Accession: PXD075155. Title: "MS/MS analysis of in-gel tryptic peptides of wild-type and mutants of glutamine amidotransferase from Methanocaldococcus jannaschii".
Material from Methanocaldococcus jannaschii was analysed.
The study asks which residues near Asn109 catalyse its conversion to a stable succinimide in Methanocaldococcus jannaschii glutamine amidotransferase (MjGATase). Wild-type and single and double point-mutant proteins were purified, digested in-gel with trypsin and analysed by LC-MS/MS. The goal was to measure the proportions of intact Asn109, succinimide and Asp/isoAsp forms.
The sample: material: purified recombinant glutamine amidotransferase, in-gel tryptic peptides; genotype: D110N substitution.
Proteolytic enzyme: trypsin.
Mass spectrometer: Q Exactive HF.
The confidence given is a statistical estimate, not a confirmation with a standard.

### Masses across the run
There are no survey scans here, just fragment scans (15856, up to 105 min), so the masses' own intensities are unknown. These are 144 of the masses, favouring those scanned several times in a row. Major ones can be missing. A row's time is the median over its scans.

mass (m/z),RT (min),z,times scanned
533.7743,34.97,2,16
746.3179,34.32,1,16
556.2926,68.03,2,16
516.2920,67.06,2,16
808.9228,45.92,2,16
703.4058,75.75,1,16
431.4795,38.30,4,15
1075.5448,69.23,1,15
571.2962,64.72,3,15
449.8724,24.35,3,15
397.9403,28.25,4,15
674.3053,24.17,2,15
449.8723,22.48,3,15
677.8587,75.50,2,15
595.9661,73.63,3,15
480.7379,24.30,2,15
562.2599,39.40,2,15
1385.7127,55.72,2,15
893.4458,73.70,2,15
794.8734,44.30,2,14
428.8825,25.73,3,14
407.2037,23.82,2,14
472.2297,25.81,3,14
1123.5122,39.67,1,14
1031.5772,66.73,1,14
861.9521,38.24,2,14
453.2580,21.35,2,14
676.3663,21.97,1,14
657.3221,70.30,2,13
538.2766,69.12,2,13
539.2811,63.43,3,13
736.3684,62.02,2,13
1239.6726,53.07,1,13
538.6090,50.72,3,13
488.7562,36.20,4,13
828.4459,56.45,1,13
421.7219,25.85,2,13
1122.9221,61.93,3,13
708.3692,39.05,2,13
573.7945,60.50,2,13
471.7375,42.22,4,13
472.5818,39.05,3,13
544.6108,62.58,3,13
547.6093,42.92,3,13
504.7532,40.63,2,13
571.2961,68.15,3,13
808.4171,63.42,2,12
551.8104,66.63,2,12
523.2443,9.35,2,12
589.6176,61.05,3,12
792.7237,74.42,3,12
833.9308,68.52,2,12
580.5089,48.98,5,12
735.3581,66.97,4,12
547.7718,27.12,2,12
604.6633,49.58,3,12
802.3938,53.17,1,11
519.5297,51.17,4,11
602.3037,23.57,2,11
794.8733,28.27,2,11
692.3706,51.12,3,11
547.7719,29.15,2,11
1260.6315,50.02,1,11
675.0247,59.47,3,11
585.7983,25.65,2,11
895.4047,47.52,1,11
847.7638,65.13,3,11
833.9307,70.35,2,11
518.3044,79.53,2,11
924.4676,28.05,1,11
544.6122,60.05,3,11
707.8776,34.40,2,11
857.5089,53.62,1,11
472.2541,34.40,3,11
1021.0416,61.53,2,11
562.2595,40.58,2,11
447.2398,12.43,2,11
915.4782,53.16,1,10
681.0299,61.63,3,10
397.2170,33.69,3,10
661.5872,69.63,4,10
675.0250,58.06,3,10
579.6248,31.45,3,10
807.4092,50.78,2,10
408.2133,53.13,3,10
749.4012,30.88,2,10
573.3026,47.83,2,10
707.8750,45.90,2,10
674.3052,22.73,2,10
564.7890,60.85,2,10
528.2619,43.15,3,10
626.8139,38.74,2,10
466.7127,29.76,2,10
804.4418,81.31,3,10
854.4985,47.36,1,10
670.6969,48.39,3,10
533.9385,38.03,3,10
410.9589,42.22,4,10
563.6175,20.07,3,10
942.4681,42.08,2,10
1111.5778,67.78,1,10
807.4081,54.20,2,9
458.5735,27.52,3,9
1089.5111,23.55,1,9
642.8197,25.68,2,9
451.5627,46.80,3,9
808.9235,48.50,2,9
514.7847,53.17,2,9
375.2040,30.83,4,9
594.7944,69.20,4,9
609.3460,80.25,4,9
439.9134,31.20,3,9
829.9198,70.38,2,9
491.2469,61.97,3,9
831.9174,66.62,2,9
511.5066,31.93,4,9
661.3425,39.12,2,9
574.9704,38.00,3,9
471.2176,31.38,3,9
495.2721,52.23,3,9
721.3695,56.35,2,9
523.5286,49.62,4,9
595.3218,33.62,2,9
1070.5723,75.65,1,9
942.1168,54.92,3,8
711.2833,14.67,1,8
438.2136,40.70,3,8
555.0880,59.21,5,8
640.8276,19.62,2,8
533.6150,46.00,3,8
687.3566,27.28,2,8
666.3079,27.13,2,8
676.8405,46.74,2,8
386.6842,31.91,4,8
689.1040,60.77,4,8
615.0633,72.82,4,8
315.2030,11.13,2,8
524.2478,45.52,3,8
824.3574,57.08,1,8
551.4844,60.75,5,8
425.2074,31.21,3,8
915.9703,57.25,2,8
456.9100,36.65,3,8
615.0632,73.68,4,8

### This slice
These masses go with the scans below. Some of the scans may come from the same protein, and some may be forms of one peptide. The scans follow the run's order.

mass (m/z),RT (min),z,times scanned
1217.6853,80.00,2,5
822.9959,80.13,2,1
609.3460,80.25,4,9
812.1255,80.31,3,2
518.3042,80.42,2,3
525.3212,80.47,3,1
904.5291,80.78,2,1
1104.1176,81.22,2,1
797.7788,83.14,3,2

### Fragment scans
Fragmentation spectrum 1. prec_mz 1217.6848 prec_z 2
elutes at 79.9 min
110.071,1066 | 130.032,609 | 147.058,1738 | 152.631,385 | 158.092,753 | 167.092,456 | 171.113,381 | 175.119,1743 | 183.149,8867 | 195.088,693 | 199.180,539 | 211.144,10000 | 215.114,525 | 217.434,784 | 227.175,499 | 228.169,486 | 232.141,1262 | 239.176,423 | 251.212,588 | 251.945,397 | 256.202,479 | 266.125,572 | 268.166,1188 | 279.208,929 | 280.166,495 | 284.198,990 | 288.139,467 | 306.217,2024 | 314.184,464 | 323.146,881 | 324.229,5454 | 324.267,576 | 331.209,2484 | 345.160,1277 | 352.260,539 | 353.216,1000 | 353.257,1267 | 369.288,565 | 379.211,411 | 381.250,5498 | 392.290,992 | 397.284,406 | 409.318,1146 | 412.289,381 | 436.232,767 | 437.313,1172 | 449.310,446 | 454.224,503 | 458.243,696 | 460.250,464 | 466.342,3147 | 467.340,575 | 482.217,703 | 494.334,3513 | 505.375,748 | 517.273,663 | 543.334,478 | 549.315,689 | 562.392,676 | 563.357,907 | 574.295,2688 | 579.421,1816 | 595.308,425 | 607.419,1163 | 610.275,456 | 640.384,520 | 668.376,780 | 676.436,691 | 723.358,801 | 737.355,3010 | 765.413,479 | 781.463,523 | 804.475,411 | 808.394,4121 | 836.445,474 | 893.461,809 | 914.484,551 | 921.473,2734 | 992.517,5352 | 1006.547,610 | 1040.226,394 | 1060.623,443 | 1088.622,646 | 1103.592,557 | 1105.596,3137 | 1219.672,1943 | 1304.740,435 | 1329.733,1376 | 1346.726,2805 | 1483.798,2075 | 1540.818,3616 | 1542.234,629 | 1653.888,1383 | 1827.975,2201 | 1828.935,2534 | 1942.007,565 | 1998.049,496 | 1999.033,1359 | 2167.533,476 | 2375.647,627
Best hit: LPILGIC[Propionamide]LGHQLIALAYGGEVGR, 90%
Peaks accounted for: y1+ = 175.119; y2+ = 232.141; y3+ = 331.209; y4+ = 460.250; y5+ = 517.273; y6+ = 574.295; y7+ = 737.355; y8+ = 808.394; y9+ = 921.473; y10+ = 992.517; y11+ = 1105.596; y13+ = 1346.726; y14+ = 1483.798; y15+ = 1540.818; y16+ = 1653.888; y17+ = 1827.975; y17++ = 914.484; y19+ = 1998.049; b2+ = 211.144; b3+ = 324.229; b4+ = 437.313; b5+ = 494.334; b6+ = 607.419; b7+ = 781.463; b10+ = 1088.622; y1-NH3+ = 158.092; y2-NH3+ = 215.114; y3-NH3+ = 314.184; y13-NH3+ = 1329.733; b3-H2O+ = 306.217; a2+ = 183.149; a4+ = 409.318; a6+ = 579.421; GH-CO internal = 167.092; LG internal = 171.113; GH internal = 195.088; IL-CO internal = 199.180; IL internal = 227.175; HQ internal = 266.125; ILG internal = 284.198; IC[Propionamide] internal = 288.139; GHQ internal = 323.146; GIC[Propionamide] internal = 345.160; HQL internal = 379.211; PILG internal = 381.250; ILGI internal = 397.284; LGHQ internal = 436.232; LGIC[Propionamide] internal = 458.243; C[Propionamide]LGH internal = 482.217; PILGIC[Propionamide] internal = 668.376; imm H = 110.071

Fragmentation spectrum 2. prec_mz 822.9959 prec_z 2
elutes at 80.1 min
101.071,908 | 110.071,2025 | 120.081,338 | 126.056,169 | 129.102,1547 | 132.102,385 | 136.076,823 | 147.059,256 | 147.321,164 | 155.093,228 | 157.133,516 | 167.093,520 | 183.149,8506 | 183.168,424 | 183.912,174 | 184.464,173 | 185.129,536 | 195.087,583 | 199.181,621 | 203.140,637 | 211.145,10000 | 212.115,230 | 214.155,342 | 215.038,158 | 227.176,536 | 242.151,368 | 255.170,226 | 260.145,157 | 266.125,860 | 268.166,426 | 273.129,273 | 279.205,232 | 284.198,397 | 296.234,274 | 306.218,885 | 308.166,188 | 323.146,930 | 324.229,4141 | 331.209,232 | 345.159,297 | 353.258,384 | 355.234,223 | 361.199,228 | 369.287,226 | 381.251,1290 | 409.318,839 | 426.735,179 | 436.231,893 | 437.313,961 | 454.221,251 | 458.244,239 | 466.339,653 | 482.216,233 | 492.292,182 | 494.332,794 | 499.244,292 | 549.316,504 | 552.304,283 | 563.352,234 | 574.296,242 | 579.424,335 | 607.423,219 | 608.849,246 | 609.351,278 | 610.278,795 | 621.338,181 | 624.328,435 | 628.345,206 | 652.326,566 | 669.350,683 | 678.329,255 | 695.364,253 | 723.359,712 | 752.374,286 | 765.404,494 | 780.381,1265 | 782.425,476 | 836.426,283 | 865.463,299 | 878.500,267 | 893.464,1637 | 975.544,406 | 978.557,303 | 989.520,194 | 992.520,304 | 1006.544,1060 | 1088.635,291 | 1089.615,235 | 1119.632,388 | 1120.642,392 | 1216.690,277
Best hit: no reliable match

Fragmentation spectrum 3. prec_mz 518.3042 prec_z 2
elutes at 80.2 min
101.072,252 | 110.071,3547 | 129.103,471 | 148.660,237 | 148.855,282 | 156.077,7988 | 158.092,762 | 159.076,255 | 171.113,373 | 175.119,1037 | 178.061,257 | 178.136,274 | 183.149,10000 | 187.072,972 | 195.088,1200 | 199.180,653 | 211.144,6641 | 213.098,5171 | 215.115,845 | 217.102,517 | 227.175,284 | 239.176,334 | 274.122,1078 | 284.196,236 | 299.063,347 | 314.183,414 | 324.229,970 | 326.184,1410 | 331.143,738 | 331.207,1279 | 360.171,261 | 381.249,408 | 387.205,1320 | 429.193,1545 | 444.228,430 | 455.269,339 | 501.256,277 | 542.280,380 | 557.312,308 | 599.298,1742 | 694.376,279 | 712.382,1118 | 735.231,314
Against scan 1, the neutral mass is about 1398.76 Da lighter. The peaks in common include scan 1's b2+ and b3+. Moved by the same mass: scan 1's y19+ to 599.298 (y6+ here).
Best hit: LPILGICLGH, 99%
Peaks accounted for: y1+ = 156.077; y2+ = 213.098; y3+ = 326.184; y4+ = 429.193; y5+ = 542.280; y6+ = 599.298; y7+ = 712.382; b2+ = 211.144; b3+ = 324.229; y2-H2O+ = 195.088; a2+ = 183.149; LG internal = 171.113; IL-CO internal = 199.180; IC internal = 217.102; IL internal = 227.175; GIC internal = 274.122; ILG internal = 284.196; PILG internal = 381.249; LGIC internal = 387.205; imm H = 110.071

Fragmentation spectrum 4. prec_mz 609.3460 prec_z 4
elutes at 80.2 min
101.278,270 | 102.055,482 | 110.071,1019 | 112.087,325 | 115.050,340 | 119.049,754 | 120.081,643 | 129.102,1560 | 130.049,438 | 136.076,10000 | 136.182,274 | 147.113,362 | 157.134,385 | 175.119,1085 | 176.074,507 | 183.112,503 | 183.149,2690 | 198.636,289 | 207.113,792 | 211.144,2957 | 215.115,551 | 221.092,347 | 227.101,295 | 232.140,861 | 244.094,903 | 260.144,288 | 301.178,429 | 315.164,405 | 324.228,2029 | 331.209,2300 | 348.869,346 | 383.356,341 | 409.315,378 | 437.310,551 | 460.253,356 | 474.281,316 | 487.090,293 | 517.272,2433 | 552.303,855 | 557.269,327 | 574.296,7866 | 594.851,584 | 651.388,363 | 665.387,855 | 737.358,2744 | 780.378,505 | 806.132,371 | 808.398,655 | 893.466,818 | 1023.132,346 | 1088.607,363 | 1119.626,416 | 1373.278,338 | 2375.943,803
The same neutral mass as scan 1, at another charge and at about the same time. A modification may sit on another residue here, which would move the fragments between the two sites. Recurring here: that scan's b2+, b3+ and b4+.
Best hit: LPILGICLGHQLIALAYGGEVGRA, 60%
Peaks accounted for: y8+ = 808.398; b2+ = 211.144; b3+ = 324.228; b4+ = 437.310; a2+ = 183.149; a4+ = 409.315; GGE internal = 244.094; imm E = 102.055; imm H = 110.071; imm R-NH3 = 112.087; imm Y = 136.076

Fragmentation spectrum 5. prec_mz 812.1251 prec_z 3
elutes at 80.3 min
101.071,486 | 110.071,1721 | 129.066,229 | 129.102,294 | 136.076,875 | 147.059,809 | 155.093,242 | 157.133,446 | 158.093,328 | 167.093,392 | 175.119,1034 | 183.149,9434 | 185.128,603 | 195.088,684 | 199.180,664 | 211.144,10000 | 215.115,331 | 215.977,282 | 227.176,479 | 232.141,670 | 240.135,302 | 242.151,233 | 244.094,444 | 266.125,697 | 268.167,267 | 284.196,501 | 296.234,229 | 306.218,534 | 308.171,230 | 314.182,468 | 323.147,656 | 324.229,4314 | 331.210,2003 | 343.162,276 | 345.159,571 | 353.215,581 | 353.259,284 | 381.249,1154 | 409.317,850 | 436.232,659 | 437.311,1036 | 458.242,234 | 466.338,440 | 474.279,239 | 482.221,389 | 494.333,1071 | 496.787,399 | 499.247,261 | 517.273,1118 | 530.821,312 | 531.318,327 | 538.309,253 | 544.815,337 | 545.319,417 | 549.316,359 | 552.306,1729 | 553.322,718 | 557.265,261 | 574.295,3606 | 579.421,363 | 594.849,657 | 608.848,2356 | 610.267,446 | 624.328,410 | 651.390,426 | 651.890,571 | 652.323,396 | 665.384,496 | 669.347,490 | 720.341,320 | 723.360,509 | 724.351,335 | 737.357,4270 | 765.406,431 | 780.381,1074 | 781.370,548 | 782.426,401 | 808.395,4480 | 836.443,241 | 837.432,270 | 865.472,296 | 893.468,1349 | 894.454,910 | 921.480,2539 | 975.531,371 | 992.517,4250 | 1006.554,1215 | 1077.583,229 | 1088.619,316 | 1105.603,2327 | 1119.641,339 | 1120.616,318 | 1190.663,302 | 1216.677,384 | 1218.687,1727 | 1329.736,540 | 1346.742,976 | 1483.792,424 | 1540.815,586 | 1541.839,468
The same neutral mass as scan 1, in a different charge state and at about the same time. Shared peaks include that scan's y7+, y8+, y9+, y10+, y11+, y13+, y14+ and y15+.
Best hit: LPILGIC[Propionamide]LGHQLIALAYGGEVGR, 70%
Peaks accounted for: y1+ = 175.119; y2+ = 232.141; y3+ = 331.210; y5+ = 517.273; y6+ = 574.295; y7+ = 737.357; y8+ = 808.395; y9+ = 921.480; y10+ = 992.517; y11+ = 1105.603; y12+ = 1218.687; y13+ = 1346.742; y14+ = 1483.792; y15+ = 1540.815; b2+ = 211.144; b3+ = 324.229; b4+ = 437.311; b5+ = 494.333; b10+ = 1088.619; b10++ = 544.815; b11+ = 1216.677; b11++ = 608.848; b12++ = 665.384; y1-NH3+ = 158.093; y2-NH3+ = 215.115; y3-NH3+ = 314.182; y6-NH3+ = 557.265; b3-H2O+ = 306.218; a2+ = 183.149; a3+ = 296.234; a4+ = 409.317; a5+ = 466.338; IA-CO internal = 157.133; GH-CO internal = 167.093; IA internal = 185.128; GH internal = 195.088; IL-CO internal = 199.180; IL internal = 227.176; QL internal = 242.151; GGE internal = 244.094; HQ internal = 266.125; ILG internal = 284.196; LGH internal = 308.171; GHQ internal = 323.147; GGEV internal = 343.162; GIC[Propionamide] internal = 345.159; PILG internal = 381.249; LGHQ internal = 436.232; LGIC[Propionamide] internal = 458.242; C[Propionamide]LGH internal = 482.221; imm Q = 101.071; imm H = 110.071; imm Y = 136.076; b10++ isotope = 545.319

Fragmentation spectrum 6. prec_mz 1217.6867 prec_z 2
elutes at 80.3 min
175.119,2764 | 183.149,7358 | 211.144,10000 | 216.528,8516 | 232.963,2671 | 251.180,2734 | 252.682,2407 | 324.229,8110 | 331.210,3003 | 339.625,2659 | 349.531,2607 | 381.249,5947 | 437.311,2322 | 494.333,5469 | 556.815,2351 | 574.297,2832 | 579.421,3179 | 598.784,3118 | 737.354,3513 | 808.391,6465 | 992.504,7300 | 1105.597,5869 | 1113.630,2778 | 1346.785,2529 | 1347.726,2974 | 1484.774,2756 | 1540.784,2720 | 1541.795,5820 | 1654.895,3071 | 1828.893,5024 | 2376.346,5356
The same precursor as scan 1 and at about the same time. A modification may sit on another residue here, which would move the fragments between the two sites. The peaks in common include scan 1's b2+, b3+, b4+ and b5+.
Best hit: LPILGICLGHQLIALAYGGEVGRA, 90%
Peaks accounted for: y8+ = 808.391; y10+ = 992.504; b2+ = 211.144; b3+ = 324.229; b4+ = 437.311; b5+ = 494.333; a2+ = 183.149; PILG internal = 381.249

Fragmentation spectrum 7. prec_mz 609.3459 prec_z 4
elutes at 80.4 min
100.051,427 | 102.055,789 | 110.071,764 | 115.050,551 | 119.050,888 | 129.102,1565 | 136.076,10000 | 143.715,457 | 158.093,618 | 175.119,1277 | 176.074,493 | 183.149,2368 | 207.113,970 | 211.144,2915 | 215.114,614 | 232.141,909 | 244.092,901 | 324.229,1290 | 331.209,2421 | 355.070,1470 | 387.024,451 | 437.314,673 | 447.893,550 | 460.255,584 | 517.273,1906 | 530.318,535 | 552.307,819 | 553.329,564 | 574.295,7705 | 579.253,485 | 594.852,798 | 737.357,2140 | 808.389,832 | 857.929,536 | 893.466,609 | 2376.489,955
The same neutral mass as scan 6, in a different charge state and at about the same time. The peaks in common include scan 6's b2+, b3+, b4+ and y8+.
Best hit: LPILGICLGHQLIALAYGGEVGRA, 60%
Peaks accounted for: y8+ = 808.389; b2+ = 211.144; b3+ = 324.229; b4+ = 437.314; a2+ = 183.149; GGE internal = 244.092; imm E = 102.055; imm H = 110.071; imm Y = 136.076

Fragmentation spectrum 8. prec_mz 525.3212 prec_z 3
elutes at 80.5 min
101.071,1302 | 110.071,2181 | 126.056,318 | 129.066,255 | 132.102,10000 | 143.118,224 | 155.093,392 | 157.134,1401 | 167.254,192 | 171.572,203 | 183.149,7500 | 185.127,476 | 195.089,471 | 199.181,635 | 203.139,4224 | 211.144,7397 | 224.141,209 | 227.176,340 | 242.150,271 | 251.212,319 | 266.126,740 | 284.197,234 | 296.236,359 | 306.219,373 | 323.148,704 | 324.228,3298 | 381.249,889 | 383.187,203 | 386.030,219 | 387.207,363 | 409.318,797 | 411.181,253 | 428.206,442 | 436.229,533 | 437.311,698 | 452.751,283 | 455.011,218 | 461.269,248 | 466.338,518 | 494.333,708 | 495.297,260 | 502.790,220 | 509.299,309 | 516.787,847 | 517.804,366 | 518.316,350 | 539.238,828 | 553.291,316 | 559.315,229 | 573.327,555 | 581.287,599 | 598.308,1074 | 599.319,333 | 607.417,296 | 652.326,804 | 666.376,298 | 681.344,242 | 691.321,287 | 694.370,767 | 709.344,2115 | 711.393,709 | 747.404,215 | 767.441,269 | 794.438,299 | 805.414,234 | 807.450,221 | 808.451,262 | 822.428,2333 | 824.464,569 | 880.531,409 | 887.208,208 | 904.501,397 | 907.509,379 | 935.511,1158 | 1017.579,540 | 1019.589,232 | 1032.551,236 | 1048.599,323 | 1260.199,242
Relative to scan 6, this peptide measures about 860.42 Da lighter. Recurring here: that scan's b2+, b3+, b4+ and b5+.
Best hit: LPILGICLGHQLIAL, 99%
Peaks accounted for: y1+ = 132.102; y2+ = 203.139; b2+ = 211.144; b3+ = 324.228; b4+ = 437.311; b5+ = 494.333; b6+ = 607.417; b9+ = 880.531; b10++ = 509.299; b11++ = 573.327; y2-H2O+ = 185.127; b3-H2O+ = 306.219; a2+ = 183.149; a3+ = 296.236; a4+ = 409.318; a5+ = 466.338; GH internal = 195.089; IL-CO internal = 199.181; IL internal = 227.176; QL internal = 242.150; HQ internal = 266.126; ILG internal = 284.197; GHQ internal = 323.148; PILG internal = 381.249; LGIC internal = 387.207; CLGH internal = 411.181; LGHQ internal = 436.229; imm Q = 101.071; imm H = 110.071

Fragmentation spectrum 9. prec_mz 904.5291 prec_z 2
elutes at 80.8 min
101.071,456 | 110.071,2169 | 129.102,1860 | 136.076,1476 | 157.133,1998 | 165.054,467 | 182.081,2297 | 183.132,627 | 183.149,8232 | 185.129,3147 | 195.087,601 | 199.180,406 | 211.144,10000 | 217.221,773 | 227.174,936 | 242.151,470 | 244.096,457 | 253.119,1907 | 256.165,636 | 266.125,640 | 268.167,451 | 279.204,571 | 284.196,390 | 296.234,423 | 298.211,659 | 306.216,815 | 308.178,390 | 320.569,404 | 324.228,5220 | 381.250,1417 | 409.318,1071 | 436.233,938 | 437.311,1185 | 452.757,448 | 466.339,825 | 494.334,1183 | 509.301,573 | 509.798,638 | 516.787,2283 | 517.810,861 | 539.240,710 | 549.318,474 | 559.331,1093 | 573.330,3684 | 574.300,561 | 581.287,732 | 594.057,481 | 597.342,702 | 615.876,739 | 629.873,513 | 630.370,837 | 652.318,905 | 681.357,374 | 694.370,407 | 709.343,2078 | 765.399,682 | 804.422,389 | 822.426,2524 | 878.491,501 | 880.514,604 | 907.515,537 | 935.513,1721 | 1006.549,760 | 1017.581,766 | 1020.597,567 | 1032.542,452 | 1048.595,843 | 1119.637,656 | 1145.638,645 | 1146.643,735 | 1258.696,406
Relative to scan 8, this peptide measures about 234.10 Da heavier. Shared peaks include that scan's b2+, b3+, b4+, b5+, b10++ and b11++.
Best hit: LPILGICLGHQLIALAY, 99%
Peaks accounted for: y1+ = 182.081; y2+ = 253.119; b2+ = 211.144; b3+ = 324.228; b4+ = 437.311; b5+ = 494.334; b10+ = 1017.581; b10++ = 509.301; b11+ = 1145.638; b11++ = 573.330; b12++ = 629.873; b3-H2O+ = 306.216; a2+ = 183.149; a3+ = 296.234; a4+ = 409.318; a5+ = 466.339; IA-CO internal = 157.133; IA internal = 185.129; GH internal = 195.087; IL-CO internal = 199.180; IL internal = 227.174; QL internal = 242.151; ALA internal = 256.165; HQ internal = 266.125; ILG internal = 284.196; LIA internal = 298.211; PILG internal = 381.250; LGHQ internal = 436.233; PILGIC internal = 597.342; imm Q = 101.071; imm H = 110.071; imm Y = 136.076; b10++ isotope = 509.798; b11+ isotope = 1146.643

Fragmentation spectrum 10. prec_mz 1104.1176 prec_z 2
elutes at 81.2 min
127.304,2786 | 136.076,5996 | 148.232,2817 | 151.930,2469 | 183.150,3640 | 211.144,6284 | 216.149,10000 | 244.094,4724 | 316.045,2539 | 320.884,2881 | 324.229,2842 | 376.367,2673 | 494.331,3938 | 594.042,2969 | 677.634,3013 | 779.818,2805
Best hit: LPILGICLGHQLIALAYGGEVG, 45%
Peaks accounted for: b2+ = 211.144; b3+ = 324.229; b5+ = 494.331; a2+ = 183.150; GGE internal = 244.094; imm Y = 136.076

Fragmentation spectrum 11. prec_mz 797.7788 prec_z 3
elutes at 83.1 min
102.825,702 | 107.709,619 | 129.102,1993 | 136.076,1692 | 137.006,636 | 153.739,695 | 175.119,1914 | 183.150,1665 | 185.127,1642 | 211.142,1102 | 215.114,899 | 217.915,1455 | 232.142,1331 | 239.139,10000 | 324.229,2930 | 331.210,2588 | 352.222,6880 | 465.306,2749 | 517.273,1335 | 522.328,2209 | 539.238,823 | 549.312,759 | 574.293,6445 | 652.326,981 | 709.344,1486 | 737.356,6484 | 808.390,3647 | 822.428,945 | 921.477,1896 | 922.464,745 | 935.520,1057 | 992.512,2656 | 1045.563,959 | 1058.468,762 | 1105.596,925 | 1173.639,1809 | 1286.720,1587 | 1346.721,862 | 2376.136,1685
Relative to scan 1, the neutral mass is about 43.04 Da lighter. Shared peaks include scan 1's y3+, y5+, y6+, y7+, y8+, y9+, y10+ and y11+.
Best hit: [Formyl]-LPILGICLGHQLIALAYGGEVGR, 90%
Peaks accounted for: y1+ = 175.119; y2+ = 232.142; y3+ = 331.210; y5+ = 517.273; y6+ = 574.293; y7+ = 737.356; y8+ = 808.390; y9+ = 921.477; y10+ = 992.512; y11+ = 1105.596; b2+ = 239.139; b3+ = 352.222; b4+ = 465.306; b5+ = 522.328; b11+ = 1173.639; b12+ = 1286.720; y2-NH3+ = 215.114; a2+ = 211.142; a3+ = 324.229; IA internal = 185.127; imm Y = 136.076

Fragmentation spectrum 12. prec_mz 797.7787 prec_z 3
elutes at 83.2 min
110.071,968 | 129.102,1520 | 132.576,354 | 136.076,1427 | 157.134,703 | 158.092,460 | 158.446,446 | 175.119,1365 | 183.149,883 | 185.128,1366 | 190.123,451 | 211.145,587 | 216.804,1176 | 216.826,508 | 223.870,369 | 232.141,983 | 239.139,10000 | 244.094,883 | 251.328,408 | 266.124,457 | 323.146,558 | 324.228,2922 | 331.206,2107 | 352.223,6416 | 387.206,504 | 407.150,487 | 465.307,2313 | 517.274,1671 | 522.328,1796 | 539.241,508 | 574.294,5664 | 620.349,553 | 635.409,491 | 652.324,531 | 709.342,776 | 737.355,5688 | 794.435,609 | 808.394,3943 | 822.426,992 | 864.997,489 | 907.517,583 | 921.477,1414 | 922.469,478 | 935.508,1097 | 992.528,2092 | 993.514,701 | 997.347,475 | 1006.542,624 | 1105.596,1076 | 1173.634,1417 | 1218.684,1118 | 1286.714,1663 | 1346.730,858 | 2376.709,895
Same precursor as scan 11 and at about the same time. Shared peaks include scan 11's y3+, y5+, y6+, y7+, y8+, y9+, y10+ and y11+.
Best hit: [Formyl]-LPILGICLGHQLIALAYGGEVGR, 90%
Peaks accounted for: y1+ = 175.119; y2+ = 232.141; y3+ = 331.206; y5+ = 517.274; y6+ = 574.294; y7+ = 737.355; y8+ = 808.394; y9+ = 921.477; y10+ = 992.528; y11+ = 1105.596; y12+ = 1218.684; y13+ = 1346.730; y18++ = 935.508; b2+ = 239.139; b3+ = 352.223; b4+ = 465.307; b5+ = 522.328; b6+ = 635.409; b11+ = 1173.634; b12+ = 1286.714; y1-NH3+ = 158.092; a2+ = 211.145; a3+ = 324.228; IA-CO internal = 157.134; IA internal = 185.128; GGE internal = 244.094; HQ internal = 266.124; GHQ internal = 323.146; LGIC internal = 387.206; imm H = 110.071; imm Y = 136.076

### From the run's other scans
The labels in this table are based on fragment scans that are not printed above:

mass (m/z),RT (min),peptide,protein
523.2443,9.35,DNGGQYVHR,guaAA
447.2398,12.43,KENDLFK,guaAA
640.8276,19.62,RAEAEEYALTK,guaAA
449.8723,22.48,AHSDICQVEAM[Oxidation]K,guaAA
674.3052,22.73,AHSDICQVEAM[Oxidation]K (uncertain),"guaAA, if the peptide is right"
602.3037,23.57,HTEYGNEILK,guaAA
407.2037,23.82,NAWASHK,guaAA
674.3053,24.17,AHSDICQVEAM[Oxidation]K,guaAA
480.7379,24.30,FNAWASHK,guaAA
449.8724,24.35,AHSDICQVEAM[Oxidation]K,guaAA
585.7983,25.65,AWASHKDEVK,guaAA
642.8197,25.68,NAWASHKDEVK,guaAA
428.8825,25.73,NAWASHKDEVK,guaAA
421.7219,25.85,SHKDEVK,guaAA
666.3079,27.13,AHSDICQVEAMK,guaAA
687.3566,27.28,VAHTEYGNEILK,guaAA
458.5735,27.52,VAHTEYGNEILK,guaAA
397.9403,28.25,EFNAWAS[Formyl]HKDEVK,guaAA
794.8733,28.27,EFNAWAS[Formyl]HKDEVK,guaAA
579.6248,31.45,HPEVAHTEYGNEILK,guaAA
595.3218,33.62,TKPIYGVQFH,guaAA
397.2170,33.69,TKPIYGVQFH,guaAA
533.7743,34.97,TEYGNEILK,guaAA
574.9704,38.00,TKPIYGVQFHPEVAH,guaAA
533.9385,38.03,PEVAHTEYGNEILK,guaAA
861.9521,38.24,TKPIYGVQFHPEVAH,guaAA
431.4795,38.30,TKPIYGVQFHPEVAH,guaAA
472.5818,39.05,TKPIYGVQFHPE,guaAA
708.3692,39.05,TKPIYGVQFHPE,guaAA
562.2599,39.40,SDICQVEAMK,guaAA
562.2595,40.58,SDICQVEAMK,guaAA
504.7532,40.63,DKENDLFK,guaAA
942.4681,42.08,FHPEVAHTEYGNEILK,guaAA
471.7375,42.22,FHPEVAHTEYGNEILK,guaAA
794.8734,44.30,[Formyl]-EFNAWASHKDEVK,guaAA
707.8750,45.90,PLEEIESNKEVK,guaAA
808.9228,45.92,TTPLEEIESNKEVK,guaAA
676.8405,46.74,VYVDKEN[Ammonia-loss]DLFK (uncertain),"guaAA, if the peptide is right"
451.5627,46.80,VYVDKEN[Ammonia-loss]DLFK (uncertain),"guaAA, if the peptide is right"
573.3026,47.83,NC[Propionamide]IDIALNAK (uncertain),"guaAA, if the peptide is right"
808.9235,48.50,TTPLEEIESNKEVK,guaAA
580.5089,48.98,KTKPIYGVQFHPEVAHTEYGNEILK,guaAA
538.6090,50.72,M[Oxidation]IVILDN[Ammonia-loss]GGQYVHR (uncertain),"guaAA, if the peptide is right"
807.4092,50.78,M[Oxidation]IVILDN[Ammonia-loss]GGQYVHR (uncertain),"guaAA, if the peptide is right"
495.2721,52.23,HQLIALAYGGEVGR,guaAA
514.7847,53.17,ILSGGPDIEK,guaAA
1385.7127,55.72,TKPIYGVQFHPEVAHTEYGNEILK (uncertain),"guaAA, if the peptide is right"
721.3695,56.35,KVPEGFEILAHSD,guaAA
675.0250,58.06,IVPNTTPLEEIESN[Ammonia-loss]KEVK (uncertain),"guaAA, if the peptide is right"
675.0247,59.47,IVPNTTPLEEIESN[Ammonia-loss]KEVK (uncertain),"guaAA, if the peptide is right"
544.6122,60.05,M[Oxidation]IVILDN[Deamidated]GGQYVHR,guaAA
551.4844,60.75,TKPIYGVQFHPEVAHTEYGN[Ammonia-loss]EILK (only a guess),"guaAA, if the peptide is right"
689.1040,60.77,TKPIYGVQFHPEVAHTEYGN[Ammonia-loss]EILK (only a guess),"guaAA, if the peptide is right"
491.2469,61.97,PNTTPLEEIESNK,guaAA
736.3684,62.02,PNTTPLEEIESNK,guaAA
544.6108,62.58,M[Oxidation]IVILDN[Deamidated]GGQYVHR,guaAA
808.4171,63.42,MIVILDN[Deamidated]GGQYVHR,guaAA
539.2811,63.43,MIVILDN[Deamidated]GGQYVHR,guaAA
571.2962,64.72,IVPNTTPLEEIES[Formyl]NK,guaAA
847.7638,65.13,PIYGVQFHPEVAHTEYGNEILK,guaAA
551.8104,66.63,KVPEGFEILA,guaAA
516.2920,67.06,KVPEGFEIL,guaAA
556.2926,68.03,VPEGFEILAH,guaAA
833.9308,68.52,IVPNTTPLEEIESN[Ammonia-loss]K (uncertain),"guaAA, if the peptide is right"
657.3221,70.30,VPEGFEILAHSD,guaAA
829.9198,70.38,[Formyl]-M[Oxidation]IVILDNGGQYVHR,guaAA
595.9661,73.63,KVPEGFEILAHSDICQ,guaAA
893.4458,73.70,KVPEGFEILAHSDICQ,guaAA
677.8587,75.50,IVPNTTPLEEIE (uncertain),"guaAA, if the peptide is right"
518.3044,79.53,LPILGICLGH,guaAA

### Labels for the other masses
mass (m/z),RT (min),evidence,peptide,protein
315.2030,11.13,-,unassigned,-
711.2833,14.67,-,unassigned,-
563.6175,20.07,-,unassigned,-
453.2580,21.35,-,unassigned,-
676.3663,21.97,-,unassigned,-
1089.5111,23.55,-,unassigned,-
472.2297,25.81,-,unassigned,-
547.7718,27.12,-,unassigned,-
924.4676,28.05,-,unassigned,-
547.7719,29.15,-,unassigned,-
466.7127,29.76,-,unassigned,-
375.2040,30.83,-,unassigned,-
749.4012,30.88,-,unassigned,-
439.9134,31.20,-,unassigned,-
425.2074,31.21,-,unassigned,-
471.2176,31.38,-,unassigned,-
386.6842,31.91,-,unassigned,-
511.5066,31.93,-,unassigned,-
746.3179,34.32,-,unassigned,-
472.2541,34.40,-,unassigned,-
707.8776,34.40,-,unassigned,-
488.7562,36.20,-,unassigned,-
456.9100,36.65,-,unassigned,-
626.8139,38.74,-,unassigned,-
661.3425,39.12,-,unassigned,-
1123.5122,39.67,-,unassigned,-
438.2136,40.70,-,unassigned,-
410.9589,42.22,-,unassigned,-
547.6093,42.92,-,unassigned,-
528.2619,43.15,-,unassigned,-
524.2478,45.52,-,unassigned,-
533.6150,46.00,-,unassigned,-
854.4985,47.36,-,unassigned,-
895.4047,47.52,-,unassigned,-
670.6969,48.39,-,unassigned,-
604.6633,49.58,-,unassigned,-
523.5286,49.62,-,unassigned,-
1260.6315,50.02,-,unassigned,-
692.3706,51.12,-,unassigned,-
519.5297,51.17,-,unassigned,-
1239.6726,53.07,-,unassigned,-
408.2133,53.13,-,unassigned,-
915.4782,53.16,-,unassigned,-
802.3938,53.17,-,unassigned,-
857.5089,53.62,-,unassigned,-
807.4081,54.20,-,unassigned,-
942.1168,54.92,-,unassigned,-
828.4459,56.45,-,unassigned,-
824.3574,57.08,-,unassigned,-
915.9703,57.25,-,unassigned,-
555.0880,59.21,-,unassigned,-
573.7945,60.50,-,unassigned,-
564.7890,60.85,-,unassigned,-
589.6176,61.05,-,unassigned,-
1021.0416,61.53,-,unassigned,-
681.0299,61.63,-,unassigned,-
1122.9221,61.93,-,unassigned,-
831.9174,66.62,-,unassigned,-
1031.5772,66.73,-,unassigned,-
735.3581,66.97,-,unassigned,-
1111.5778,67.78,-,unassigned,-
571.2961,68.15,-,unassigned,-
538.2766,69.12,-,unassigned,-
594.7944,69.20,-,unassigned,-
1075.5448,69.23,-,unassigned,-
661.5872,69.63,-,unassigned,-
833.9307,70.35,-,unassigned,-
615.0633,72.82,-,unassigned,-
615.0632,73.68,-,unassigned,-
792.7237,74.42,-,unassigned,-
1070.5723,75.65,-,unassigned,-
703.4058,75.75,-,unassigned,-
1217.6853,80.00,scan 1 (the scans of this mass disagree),LPILGIC[Propionamide]LGHQLIALAYGGEVGR,guaAA
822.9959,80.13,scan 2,unassigned,-
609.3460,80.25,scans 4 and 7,LPILGICLGHQLIALAYGGEVGRA (uncertain),"guaAA, if the peptide is right"
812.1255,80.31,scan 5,LPILGIC[Propionamide]LGHQLIALAYGGEVGR (uncertain),"guaAA, if the peptide is right"
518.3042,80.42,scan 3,LPILGICLGH,guaAA
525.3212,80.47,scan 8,LPILGICLGHQLIAL,guaAA
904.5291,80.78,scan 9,LPILGICLGHQLIALAY,guaAA
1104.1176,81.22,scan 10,LPILGICLGHQLIALAYGGEVG (only a guess),"guaAA, if the peptide is right"
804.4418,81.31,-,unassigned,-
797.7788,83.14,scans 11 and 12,[Formyl]-LPILGICLGHQLIALAYGGEVGR,guaAA

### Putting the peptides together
- Scans 1, 3, 6, 8, 9, 11 and 12: 5 peptides of GMP synthase [glutamine-hydrolyzing] subunit A (guaAA, Q58970). These scans cover residues 70-93 of its 188 residues. Scans 4, 5, 7 and 10 may belong here too.